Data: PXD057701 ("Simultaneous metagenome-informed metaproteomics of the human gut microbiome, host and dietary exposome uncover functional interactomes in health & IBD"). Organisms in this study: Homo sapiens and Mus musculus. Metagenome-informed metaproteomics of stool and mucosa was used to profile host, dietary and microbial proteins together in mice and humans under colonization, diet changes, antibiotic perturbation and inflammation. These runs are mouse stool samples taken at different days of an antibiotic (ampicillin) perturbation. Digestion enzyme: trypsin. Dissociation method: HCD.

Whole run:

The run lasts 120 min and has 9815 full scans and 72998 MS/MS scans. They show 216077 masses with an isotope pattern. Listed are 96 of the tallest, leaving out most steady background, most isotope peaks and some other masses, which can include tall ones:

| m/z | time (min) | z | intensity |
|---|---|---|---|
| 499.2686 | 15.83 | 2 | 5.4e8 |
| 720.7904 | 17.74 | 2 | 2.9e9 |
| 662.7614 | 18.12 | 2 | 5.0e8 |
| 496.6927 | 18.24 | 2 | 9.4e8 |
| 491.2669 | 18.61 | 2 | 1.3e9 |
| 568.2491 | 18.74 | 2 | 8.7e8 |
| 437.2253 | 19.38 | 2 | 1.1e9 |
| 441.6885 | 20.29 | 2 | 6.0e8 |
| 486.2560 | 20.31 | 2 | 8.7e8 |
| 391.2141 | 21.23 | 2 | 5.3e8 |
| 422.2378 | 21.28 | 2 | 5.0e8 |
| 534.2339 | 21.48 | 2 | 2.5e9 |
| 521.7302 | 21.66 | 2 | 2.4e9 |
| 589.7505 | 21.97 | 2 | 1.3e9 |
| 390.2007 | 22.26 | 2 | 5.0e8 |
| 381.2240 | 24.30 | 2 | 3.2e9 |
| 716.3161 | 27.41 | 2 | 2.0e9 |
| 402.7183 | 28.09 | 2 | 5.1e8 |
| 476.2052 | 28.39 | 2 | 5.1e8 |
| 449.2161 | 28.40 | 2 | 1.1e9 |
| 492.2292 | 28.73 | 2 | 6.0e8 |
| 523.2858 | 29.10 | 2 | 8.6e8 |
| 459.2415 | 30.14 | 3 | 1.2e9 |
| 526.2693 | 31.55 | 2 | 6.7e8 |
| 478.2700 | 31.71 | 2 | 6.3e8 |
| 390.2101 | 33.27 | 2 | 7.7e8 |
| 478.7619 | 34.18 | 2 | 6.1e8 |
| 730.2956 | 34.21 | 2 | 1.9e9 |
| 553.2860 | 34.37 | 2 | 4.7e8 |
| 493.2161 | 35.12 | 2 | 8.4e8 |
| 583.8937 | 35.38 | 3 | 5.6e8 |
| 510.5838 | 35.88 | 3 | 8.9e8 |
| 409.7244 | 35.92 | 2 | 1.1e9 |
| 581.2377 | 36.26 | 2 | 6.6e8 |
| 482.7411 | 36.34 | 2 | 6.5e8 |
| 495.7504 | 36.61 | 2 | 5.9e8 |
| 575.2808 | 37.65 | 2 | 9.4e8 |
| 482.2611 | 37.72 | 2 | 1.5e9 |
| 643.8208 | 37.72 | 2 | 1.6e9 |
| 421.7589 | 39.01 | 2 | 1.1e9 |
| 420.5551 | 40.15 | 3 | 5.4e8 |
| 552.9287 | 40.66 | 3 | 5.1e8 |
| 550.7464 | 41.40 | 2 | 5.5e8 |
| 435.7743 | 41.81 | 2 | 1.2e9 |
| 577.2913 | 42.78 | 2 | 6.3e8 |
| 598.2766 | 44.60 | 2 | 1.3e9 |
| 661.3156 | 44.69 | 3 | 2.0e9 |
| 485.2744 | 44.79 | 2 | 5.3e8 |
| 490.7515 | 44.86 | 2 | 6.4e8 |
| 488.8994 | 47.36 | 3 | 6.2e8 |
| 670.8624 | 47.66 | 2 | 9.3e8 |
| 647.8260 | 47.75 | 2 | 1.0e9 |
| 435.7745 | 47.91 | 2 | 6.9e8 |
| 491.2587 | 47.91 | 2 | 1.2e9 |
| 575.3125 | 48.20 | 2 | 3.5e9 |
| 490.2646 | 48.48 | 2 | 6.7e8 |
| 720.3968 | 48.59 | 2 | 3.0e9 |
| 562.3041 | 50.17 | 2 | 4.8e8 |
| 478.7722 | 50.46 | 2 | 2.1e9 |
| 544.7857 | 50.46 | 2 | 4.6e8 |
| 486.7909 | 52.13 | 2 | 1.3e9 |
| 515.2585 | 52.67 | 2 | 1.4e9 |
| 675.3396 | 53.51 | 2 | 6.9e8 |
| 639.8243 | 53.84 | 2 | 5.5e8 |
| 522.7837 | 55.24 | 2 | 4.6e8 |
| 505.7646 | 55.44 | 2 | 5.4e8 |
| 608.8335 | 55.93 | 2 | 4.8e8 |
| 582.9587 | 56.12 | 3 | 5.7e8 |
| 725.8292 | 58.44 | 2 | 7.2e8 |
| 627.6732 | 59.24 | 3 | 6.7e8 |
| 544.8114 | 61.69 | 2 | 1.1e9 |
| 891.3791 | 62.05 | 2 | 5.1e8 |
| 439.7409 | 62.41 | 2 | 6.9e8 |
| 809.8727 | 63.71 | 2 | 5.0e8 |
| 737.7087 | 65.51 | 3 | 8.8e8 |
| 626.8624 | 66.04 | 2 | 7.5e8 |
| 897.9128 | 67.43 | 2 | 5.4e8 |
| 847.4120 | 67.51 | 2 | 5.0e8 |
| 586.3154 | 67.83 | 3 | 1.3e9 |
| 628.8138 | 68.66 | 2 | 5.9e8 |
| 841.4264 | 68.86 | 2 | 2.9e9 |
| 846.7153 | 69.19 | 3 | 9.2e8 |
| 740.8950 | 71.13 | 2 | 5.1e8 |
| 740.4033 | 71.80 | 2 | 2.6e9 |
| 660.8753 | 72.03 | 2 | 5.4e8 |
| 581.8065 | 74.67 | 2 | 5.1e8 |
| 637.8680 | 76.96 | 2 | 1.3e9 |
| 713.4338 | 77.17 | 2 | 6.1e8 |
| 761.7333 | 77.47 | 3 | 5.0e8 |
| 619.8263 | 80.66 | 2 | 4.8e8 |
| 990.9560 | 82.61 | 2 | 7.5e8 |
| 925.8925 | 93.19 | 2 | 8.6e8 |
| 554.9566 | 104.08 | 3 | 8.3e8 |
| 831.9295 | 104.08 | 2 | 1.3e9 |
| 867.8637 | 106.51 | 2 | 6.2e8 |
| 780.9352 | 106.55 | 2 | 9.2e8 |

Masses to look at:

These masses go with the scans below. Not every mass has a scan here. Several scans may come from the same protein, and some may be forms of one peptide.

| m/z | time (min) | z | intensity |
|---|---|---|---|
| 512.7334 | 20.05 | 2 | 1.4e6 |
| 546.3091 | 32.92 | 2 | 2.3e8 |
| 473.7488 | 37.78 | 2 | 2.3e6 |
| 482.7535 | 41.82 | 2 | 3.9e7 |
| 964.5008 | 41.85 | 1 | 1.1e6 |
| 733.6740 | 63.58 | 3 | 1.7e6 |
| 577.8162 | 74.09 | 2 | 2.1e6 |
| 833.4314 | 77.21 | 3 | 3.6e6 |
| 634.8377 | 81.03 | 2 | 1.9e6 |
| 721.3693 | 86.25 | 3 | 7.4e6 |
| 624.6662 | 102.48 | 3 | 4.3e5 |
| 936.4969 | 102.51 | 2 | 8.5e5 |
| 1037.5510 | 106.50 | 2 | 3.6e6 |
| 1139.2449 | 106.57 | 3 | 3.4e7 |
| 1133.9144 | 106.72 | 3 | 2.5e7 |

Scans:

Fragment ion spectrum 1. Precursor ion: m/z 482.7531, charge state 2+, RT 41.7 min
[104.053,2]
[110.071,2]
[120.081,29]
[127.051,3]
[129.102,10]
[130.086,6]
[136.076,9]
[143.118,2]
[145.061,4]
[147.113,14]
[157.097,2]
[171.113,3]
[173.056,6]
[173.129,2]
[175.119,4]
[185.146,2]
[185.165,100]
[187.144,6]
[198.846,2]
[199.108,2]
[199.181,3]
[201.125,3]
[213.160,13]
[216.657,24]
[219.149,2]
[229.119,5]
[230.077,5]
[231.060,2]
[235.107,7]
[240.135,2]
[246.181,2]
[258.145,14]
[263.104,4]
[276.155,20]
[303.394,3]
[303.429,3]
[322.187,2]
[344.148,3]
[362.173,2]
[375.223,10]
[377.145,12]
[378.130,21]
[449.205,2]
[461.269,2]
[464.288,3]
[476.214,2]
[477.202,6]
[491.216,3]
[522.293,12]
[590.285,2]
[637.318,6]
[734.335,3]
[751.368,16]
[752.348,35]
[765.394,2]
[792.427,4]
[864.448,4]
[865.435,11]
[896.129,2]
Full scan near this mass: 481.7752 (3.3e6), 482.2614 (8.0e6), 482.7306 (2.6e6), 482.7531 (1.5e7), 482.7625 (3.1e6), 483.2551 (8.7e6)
Ranking:
1) VIN[Deamidated]DFVEK: 0.99
Source protein: Alpha-1-antitrypsin 1-1 (Serpina1a, P07758, Mus musculus) (or a close relative)
Annotated peaks:
- a2, 185.165
- y6, 752.348
- imm F, 120.081
- internal-N[Deamidated]DF, 378.130
- y2, 276.155
- y2-H2O, 258.145
- y1, 147.113
- b2, 213.160
- y4, 522.293
- y7, 865.435
- y1-H2O, 129.102
- y3, 375.223
- internal-DF-CO, 235.107
- y5, 637.318
- internal-N[Deamidated]DFV, 477.202
- y1-NH3, 130.086
- internal-IN[Deamidated], 229.119
- internal-DF, 263.104
- y6-H2O, 734.335
- internal-IN[Deamidated]DF, 491.216
- internal-IN[Deamidated]D, 344.148
- internal-IN[Deamidated]-CO, 201.125
- internal-N[Deamidated]D, 231.060
- internal-DFV, 362.173
- b5, 590.285

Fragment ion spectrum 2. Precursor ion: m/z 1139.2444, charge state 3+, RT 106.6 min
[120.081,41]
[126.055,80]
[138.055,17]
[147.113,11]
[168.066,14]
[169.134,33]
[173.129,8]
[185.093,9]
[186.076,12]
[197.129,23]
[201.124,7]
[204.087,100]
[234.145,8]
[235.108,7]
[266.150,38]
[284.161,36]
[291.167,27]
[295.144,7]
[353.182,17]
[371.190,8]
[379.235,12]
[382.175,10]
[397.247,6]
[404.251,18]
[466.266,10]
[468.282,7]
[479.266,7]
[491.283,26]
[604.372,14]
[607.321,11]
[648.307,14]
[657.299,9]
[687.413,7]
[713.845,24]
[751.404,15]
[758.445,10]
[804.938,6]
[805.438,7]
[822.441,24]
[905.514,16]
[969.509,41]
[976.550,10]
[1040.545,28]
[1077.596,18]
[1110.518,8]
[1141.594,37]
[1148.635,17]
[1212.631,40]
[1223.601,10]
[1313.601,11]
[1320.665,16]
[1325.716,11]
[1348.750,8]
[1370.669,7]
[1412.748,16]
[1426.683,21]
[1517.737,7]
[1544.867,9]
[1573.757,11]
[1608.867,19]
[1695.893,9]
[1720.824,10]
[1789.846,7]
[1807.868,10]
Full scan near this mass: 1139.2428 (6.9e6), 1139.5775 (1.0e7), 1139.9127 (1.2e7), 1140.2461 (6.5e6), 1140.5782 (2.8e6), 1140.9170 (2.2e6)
Ranking:
1) ELVHQSN[HexNAc]TSNIFFSPVSIATAFAM[Oxidation]LSLGSK: 0.35
2) ELVHQSNTSN[HexNAc]IFFSPVSIATAFAM[Oxidation]LSLGSK: 0.35
3) ELVHQS[HexNAc]NTSNIFFSPVSIATAFAM[Oxidation]LSLGSK: 0.10
4) ELVHQSNTS[HexNAc]NIFFSPVSIATAFAM[Oxidation]LSLGSK: 0.05
Positional isomers that this scan does not fully resolve.
Source protein: Alpha-1-antitrypsin 1-1 (Serpina1a, P07758, Mus musculus) (or a close relative)
Annotated peaks (best match):
- imm F, 120.081
- y9, 969.509
- y12, 1212.631
- internal-SPV-H2O, 266.150
- y11, 1141.594
- internal-SPV, 284.161
- internal-PV-CO, 169.134
- y10, 1040.545
- y3, 291.167
- y5, 491.283
- b11++, 713.845
- y8, 822.441
- internal-PV, 197.129
- b11, 1426.683
- y16, 1608.867
- y11-CH4SO, 1077.596
- y4, 404.251
- y12-CH4SO, 1148.635
- y9-CH4SO, 905.514
- y14, 1412.748
- y7, 751.404
- y6, 604.372
- y13, 1325.716
- b10, 1313.601
- y1, 147.113
- b12, 1573.757
- b5, 607.321
- y10-CH4SO, 976.550
- b13, 1720.824
- b14, 1807.868
- y8-CH4SO, 758.445
- internal-FFS, 382.175
- y16-CH4SO, 1544.867
- b10++, 657.299
- internal-SP, 185.093
- y17, 1695.893
- y2, 234.145
- y14-CH4SO, 1348.750
- internal-SI-CO, 173.129
- y16++ isotope, 805.438
- internal-FF, 295.144
- internal-SI, 201.124
- internal-PVSIA, 468.282
- internal-FS, 235.108
- b14-H2O, 1789.846
- b4, 479.266
- y16++, 804.938
- internal-PVSI, 397.247

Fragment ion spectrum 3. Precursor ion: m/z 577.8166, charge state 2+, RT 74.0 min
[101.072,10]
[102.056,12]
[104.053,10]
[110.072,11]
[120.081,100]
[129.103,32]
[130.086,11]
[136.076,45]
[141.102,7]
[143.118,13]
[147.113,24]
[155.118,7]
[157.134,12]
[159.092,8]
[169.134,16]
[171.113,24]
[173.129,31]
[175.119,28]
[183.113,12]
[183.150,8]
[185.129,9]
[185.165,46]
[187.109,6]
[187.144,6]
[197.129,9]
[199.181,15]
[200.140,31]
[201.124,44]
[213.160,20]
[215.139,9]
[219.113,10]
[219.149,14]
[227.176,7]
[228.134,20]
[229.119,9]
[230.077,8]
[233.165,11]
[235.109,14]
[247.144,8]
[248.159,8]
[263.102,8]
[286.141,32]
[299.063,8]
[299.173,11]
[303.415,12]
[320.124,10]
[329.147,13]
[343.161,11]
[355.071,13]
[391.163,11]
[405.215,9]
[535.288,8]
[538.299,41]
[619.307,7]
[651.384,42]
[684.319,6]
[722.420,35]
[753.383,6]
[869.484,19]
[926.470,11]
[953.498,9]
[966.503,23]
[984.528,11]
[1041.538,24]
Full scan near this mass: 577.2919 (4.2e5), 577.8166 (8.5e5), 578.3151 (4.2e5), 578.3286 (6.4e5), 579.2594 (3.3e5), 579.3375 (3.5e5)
Ranking:
1) LGDFAISLYR: 0.99
Source protein: Alpha-1-antitrypsin 1-1 (Serpina1a, P07758, Mus musculus) (or a close relative)
Annotated peaks:
- imm F, 120.081
- imm Y, 136.076
- y5, 651.384
- y4, 538.299
- y6, 722.420
- b3, 286.141
- y1, 175.119
- b2, 171.113
- y9, 1041.538
- y8-H2O, 966.503
- y7, 869.484
- a2, 143.118
- internal-GDFA, 391.163
- internal-GDF, 320.124

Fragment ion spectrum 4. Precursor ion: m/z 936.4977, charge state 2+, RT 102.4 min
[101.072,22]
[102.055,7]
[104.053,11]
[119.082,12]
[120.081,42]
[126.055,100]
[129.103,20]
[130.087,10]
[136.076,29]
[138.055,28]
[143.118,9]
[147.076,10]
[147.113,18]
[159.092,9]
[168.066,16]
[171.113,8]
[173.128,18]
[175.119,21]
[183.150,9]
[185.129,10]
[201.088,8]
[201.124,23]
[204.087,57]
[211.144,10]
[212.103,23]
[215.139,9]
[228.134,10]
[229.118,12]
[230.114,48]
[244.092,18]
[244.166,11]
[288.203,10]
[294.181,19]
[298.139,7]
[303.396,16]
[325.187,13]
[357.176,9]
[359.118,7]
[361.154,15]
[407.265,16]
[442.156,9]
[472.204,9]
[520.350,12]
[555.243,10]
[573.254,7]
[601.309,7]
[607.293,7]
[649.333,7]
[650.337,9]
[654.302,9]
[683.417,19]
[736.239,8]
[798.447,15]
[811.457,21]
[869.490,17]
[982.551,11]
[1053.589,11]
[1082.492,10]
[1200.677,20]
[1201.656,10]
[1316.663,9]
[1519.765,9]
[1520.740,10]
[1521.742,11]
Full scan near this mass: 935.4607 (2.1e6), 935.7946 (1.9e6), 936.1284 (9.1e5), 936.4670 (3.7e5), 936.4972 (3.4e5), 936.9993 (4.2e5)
Ranking:
1) LDQDTVFALAN[Deamidated]YILFK: 0.99
Source protein: Alpha-1-antitrypsin 1-1 (Serpina1a, P07758, Mus musculus) (or a close relative)
Annotated peaks:
- imm F, 120.081
- imm Y, 136.076
- a2, 201.124
- imm Q, 101.072
- y10, 1200.677
- y1-H2O, 129.103
- y2, 294.181
- y5, 683.417
- y1, 147.113
- y7, 869.490
- y3, 407.265
- y6, 798.447
- y4, 520.350
- b2, 229.118
- y9, 1053.589
- y8, 982.551
- y1-NH3, 130.087
- b5-H2O, 555.243
- b3, 357.176
- b6-H2O, 654.302
- b4, 472.204
- internal-DQD, 359.118
- b5, 573.254

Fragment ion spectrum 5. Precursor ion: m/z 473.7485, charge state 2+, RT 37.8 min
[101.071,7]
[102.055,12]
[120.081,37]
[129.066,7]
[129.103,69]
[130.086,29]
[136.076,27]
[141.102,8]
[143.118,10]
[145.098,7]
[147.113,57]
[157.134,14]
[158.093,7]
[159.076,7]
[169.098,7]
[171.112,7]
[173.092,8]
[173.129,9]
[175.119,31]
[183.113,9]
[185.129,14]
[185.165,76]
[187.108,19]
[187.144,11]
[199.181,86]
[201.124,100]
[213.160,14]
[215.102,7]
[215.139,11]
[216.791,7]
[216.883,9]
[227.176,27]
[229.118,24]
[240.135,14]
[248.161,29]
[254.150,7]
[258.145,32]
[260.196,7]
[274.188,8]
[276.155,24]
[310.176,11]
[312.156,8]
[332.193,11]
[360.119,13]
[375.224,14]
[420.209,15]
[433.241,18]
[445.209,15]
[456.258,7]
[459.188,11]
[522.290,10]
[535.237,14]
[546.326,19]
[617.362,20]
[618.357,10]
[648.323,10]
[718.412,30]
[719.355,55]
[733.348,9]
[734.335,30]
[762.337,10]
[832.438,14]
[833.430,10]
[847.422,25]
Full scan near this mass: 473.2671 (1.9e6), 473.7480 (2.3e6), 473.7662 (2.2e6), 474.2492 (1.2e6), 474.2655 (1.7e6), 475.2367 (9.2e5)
Relative to scan 1, the neutral mass is about 18.01 Da lighter. The peaks in common include scan 1's b2, y1, y2, y3 and y4. Moved by the same mass: scan 1's y6 to 734.335, y7 to 847.422.
Ranking:
1) VIN[Ammonia-loss]DFVEK: 0.75
Source protein: Alpha-1-antitrypsin 1-1 (Serpina1a, P07758, Mus musculus) (or a close relative), if the peptide is right
Annotated peaks:
- a2, 185.165
- y1-H2O, 129.103
- y1, 147.113
- imm F, 120.081
- y2-H2O, 258.145
- y6, 734.335
- y1-NH3, 130.086
- y7, 847.422
- y2, 276.155
- y3, 375.224
- b2, 213.160
- internal-N[Ammonia-loss]DF, 360.119
- imm E, 102.055
- internal-N[Ammonia-loss]DFV, 459.188
- b3, 310.176
- y4, 522.290

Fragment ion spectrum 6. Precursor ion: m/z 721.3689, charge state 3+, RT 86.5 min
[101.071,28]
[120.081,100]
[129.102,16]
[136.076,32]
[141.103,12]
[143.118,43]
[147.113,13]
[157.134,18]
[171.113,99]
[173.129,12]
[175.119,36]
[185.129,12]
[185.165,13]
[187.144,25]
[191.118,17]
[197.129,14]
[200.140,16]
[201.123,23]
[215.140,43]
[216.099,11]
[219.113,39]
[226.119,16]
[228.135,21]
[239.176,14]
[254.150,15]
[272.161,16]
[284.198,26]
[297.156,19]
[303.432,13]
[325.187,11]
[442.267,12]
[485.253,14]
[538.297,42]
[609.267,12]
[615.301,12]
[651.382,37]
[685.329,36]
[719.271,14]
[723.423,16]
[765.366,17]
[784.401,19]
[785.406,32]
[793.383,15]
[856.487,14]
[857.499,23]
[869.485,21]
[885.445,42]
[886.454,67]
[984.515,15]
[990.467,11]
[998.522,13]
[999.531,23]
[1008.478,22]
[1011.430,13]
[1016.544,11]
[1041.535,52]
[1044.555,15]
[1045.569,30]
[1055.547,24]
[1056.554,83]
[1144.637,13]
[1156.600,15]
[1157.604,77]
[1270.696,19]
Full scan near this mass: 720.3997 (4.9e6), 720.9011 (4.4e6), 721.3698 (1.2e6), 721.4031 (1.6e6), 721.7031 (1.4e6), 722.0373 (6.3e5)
Relative to scan 3, the neutral mass is about 1007.47 Da heavier. The peaks in common include scan 3's y1, y4, y5, y7 and y9.
Ranking:
1) SPASHEIATNLGDFAISLYR: 0.90
Source protein: Alpha-1-antitrypsin 1-1 (Serpina1a, P07758, Mus musculus) (or a close relative)
Annotated peaks:
- imm F, 120.081
- y9, 1041.535
- y4, 538.297
- y5, 651.382
- y1, 175.119
- imm Y, 136.076
- b10, 1008.478
- a3, 228.135
- y7, 869.485
- internal-AIS, 272.161
- b8, 793.383
- y8, 984.515
- internal-AIS-H2O, 254.150
- b6, 609.267
- b10-H2O, 990.467

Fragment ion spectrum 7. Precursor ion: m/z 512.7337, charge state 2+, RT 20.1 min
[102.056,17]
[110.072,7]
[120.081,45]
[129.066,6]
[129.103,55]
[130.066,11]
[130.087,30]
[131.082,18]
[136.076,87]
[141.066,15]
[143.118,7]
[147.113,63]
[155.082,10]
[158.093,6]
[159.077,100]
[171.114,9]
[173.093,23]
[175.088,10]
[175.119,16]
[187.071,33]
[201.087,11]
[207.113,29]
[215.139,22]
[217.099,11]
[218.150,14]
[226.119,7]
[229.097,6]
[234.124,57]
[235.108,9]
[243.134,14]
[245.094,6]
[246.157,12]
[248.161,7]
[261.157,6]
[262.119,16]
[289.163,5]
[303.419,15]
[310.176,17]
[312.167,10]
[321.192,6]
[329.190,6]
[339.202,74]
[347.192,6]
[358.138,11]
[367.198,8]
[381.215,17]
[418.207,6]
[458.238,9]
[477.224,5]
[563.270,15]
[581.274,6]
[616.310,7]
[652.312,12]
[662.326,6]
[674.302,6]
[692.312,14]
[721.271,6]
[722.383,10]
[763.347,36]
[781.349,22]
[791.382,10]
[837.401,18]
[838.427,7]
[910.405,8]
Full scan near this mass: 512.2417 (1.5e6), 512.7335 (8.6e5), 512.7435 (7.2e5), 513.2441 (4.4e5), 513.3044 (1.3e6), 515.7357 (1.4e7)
Ranking:
1) NFAESEEAK: 0.99
Source protein: Alpha-1-antitrypsin 1-1 (Serpina1a, P07758, Mus musculus) (or a close relative)
Annotated peaks:
- y1, 147.113
- a2, 234.124
- y1-H2O, 129.103
- imm F, 120.081
- y7, 763.347
- y1-NH3, 130.087
- imm E, 102.056
- b2, 262.119
- y5, 563.270
- y2, 218.150
- y6, 692.312
- y3, 347.192
- b2-NH3, 245.094
- y6-H2O, 674.302

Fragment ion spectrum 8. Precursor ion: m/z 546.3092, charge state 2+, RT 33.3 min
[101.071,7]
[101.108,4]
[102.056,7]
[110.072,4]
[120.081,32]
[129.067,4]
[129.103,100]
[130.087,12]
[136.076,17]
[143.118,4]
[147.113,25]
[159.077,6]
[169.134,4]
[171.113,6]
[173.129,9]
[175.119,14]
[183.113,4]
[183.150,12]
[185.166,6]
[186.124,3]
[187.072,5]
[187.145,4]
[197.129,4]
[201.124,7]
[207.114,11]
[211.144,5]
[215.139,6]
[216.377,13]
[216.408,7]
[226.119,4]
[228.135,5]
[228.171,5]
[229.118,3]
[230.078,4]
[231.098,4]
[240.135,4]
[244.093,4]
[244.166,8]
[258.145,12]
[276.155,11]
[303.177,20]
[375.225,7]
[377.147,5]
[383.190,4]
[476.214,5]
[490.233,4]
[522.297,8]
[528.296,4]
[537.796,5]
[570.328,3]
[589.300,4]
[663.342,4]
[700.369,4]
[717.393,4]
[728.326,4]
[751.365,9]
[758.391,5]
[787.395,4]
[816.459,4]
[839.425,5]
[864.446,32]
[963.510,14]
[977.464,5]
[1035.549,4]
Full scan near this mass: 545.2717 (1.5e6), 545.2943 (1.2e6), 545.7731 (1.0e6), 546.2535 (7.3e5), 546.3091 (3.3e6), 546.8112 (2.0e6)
Against scan 1, the neutral mass is about 127.11 Da heavier. Recurring here: that scan's y1, y2, y3 and y4. Moved by the same mass: scan 1's b5 to 717.393 (b6 here).
Ranking:
1) KVINDFVEK: 0.99
Source protein: Alpha-1-antitrypsin 1-1 (Serpina1a, P07758, Mus musculus) (or a close relative)
Annotated peaks:
- y1-H2O, 129.103
- y7, 864.446
- imm F, 120.081
- y1, 147.113
- y8, 963.510
- y1-NH3, 130.087
- y2-H2O, 258.145
- y2, 276.155
- y6, 751.365
- y4, 522.297
- imm E, 102.056
- y3, 375.225
- internal-NDF, 377.147
- p-NH3++, 537.796
- b2-NH3, 211.144
- b2, 228.171
- internal-NDFV, 476.214
- a1, 101.108
- b6-NH3, 700.369
- internal-INDF, 490.233
- b6, 717.393
- b7, 816.459
- b5, 570.328

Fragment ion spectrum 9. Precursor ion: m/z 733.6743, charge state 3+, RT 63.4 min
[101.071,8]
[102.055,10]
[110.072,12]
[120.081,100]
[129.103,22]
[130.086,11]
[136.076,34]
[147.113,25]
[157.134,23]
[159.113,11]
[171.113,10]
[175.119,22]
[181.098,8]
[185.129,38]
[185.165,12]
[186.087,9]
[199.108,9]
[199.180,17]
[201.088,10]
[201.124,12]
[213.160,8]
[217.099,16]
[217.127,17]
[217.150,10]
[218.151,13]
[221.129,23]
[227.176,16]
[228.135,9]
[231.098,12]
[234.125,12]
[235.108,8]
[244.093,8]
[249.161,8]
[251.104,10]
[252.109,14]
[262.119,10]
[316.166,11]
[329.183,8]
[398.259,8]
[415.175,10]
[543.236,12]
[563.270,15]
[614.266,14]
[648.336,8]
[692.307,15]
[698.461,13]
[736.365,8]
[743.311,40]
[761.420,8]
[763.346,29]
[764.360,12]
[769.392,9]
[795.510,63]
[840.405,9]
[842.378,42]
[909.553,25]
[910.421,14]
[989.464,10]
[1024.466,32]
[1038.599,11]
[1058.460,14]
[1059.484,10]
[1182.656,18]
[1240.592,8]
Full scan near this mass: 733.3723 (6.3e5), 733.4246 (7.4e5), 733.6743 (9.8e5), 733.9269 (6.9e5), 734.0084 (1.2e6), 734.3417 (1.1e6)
Against scan 7, this peptide measures about 1174.55 Da heavier. Shared peaks include scan 7's y1, y2, y5, y6 and y7.
Ranking:
1) NHYQAEVFSVNFAESEEAK: 0.99
Source protein: Alpha-1-antitrypsin 1-1 (Serpina1a, P07758, Mus musculus) (or a close relative)
Annotated peaks:
- imm F, 120.081
- b7, 842.378
- b6, 743.311
- imm Y, 136.076
- y9, 1024.466
- y7, 763.346
- y1, 147.113
- y1-H2O, 129.103
- internal-FS-H2O, 217.099
- y5, 563.270
- y6, 692.307
- b9-H2O, 1058.460
- b2, 252.109
- b5, 614.266
- y8, 910.421
- y2, 218.151
- imm H, 110.072
- internal-NF-CO, 234.125
- y2-NH3, 201.124
- b4, 543.236
- y1-NH3, 130.086
- b8, 989.464
- internal-NF, 262.119
- b3, 415.175
- internal-AE, 201.088
- imm E, 102.055
- y3-H2O, 329.183
- imm Q, 101.071
- internal-FS, 235.108

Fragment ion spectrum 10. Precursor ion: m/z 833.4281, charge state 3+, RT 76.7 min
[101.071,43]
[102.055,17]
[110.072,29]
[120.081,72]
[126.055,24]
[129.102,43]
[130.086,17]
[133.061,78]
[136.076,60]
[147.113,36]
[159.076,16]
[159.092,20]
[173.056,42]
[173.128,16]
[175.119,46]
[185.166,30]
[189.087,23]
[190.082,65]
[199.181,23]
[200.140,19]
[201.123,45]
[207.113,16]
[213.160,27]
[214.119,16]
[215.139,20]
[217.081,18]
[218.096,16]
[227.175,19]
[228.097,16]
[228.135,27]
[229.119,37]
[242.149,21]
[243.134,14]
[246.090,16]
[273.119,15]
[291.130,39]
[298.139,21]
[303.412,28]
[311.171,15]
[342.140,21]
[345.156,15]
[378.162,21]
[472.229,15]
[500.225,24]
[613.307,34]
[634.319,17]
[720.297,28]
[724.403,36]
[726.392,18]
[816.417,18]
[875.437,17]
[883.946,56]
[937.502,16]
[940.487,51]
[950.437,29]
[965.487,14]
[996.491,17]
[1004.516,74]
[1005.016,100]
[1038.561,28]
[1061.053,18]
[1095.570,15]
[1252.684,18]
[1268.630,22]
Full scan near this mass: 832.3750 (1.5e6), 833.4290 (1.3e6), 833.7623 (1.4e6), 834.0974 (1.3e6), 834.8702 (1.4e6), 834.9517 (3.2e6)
Ranking:
1) SFQHLLQTLNRPDSELQLSTGN: 0.90
Source protein: Alpha-1-antitrypsin 1-1 (Serpina1a, P07758, Mus musculus) (or a close relative)
Annotated peaks:
- b17++ isotope, 1005.016
- y1, 133.061
- b17++, 1004.516
- imm F, 120.081
- y2, 190.082
- b15++, 883.946
- b16++, 940.487
- imm Q, 101.071
- y2-NH3, 173.056
- y3, 291.130
- b5, 613.307
- imm H, 110.072
- b4, 500.225
- y4, 378.162
- b18++, 1061.053
- b6, 726.392
- imm E, 102.055
- b15-NH3++, 875.437
- a2, 207.113
- b3-H2O, 345.156
- y3-H2O, 273.119
- b19-H2O++, 1095.570
- a4, 472.229

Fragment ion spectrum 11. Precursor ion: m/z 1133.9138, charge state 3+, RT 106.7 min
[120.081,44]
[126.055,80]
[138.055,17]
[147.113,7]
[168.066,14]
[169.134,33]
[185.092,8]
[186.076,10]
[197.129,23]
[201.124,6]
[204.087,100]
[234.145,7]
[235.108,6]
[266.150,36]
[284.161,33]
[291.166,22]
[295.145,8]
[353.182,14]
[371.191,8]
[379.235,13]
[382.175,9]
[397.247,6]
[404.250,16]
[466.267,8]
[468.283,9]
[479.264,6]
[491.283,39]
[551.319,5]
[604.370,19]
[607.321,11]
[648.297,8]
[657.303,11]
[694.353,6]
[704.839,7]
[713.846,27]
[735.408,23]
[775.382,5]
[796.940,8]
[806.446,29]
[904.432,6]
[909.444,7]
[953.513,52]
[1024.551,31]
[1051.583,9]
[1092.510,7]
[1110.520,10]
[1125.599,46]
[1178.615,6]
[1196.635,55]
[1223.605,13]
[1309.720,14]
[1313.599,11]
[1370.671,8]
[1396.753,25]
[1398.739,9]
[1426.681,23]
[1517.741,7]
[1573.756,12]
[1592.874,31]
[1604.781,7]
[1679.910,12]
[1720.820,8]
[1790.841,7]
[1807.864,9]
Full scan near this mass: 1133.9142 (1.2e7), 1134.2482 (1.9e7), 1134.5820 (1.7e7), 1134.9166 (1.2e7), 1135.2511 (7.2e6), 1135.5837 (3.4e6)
Ranking:
1) ELVHQSNTSN[HexNAc]IFFSPVSIATAFAMLSLGSK: 0.65
2) ELVHQSNTS[HexNAc]NIFFSPVSIATAFAMLSLGSK: 0.15
3) ELVHQSN[HexNAc]TSNIFFSPVSIATAFAMLSLGSK: 0.05
Positional isomers that this scan does not fully resolve.
Source protein: Alpha-1-antitrypsin 1-1 (Serpina1a, P07758, Mus musculus) (or a close relative)
Annotated peaks (best match):
- y12, 1196.635
- y9, 953.513
- y11, 1125.599
- imm F, 120.081
- y5, 491.283
- internal-SPV-H2O, 266.150
- internal-PV-CO, 169.134
- internal-SPV, 284.161
- y10, 1024.551
- y16, 1592.874
- y8, 806.446
- b11++, 713.846
- y14, 1396.753
- b11, 1426.681
- internal-PV, 197.129
- y7, 735.408
- y3, 291.166
- y6, 604.370
- y4, 404.250
- y13, 1309.720
- y17, 1679.910
- b12, 1573.756
- b10, 1313.599
- b10++, 657.303
- b5, 607.321
- b14, 1807.864
- internal-FFS, 382.175
- internal-PVSIA, 468.283
- b10-H2O++, 648.297
- internal-SP, 185.092
- internal-SPVS, 371.191
- b13, 1720.820
- internal-FF, 295.145
- y16++, 796.940
- y2, 234.145
- b11-H2O++, 704.839
- y1, 147.113
- b8, 909.444
- b14-NH3, 1790.841
- internal-SI, 201.124
- internal-PVSI, 397.247
- b14++, 904.432
- y12-H2O, 1178.615
- internal-FS, 235.108
- b6, 694.353
- b4, 479.264

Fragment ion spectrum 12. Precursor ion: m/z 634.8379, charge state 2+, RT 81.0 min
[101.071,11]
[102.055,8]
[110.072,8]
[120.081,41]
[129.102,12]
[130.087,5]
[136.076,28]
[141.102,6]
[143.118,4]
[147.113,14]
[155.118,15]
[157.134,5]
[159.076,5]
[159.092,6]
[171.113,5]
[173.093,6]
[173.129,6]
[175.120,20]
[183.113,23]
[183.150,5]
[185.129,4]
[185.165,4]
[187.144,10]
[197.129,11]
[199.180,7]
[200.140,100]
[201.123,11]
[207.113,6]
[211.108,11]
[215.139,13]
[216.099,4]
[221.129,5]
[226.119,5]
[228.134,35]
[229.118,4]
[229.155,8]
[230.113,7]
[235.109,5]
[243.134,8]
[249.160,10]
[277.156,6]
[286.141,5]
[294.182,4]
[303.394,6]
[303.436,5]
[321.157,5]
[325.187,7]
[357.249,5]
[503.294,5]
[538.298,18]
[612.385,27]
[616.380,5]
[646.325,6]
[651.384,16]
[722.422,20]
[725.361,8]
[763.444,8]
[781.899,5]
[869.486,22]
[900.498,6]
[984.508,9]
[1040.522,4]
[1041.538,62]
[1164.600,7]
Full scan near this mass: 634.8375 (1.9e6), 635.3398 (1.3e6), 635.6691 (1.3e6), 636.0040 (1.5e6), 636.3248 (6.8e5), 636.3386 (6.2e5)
Against scan 3, the neutral mass is about 114.04 Da heavier. Shared peaks include that scan's y1, y4, y5, y6, y7 and y9.
Ranking:
1) NLGDFAISLYR: 0.99
Source protein: Alpha-1-antitrypsin 1-1 (Serpina1a, P07758, Mus musculus) (or a close relative)
Annotated peaks:
- a2, 200.140
- y9, 1041.538
- imm F, 120.081
- b2, 228.134
- imm Y, 136.076
- internal-IS-H2O, 183.113
- y7, 869.486
- y1, 175.120
- y6, 722.422
- y4, 538.298
- y5, 651.384
- internal-IS, 201.123
- b2-NH3, 211.108
- internal-LY-CO, 249.160
- y8, 984.508
- internal-LY, 277.156
- internal-IS-CO, 173.129
- internal-LG, 171.113
- internal-LGD, 286.141
- internal-AI-CO, 157.134
- y2-NH3, 321.157
- internal-AI, 185.129
- internal-LG-CO, 143.118

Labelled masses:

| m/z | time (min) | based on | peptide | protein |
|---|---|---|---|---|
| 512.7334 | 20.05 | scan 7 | NFAESEEAK | Serpina1a (or a close relative) |
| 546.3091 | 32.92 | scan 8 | KVINDFVEK | Serpina1a (or a close relative) |
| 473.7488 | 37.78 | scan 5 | VIN[Ammonia-loss]DFVEK (uncertain) | Serpina1a (or a close relative), if the peptide is right |
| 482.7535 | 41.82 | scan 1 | VIN[Deamidated]DFVEK | Serpina1a (or a close relative) |
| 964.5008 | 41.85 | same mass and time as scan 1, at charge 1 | VIN[Deamidated]DFVEK | Serpina1a (or a close relative) |
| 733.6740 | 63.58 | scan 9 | NHYQAEVFSVNFAESEEAK | Serpina1a (or a close relative) |
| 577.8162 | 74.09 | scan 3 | LGDFAISLYR | Serpina1a (or a close relative) |
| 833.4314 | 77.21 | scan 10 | SFQHLLQTLNRPDSELQLSTGN | Serpina1a (or a close relative) |
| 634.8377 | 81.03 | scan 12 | NLGDFAISLYR | Serpina1a (or a close relative) |
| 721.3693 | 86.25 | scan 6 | SPASHEIATNLGDFAISLYR | Serpina1a (or a close relative) |
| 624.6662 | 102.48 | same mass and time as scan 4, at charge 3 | LDQDTVFALAN[Deamidated]YILFK | Serpina1a (or a close relative) |
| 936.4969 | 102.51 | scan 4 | LDQDTVFALAN[Deamidated]YILFK | Serpina1a (or a close relative) |
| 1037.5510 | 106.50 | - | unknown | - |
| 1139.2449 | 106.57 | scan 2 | ELVHQSN[HexNAc]TSNIFFSPVSIATAFAM[Oxidation]LSLGSK (site uncertain) | Serpina1a (or a close relative) |
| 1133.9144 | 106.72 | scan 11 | ELVHQSNTSN[HexNAc]IFFSPVSIATAFAMLSLGSK (site uncertain) | Serpina1a (or a close relative) |

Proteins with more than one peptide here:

- Scans 1, 2, 3, 4, 6, 7, 8, 9, 10, 11 and 12: 10 peptides of Alpha-1-antitrypsin 1-1 (Serpina1a, P07758, Mus musculus). These scans cover residues 38-87, 113-134, 154-181 and 194-209 of its 413 residues. Each could also come from a close relative. Scan 5 may belong here too.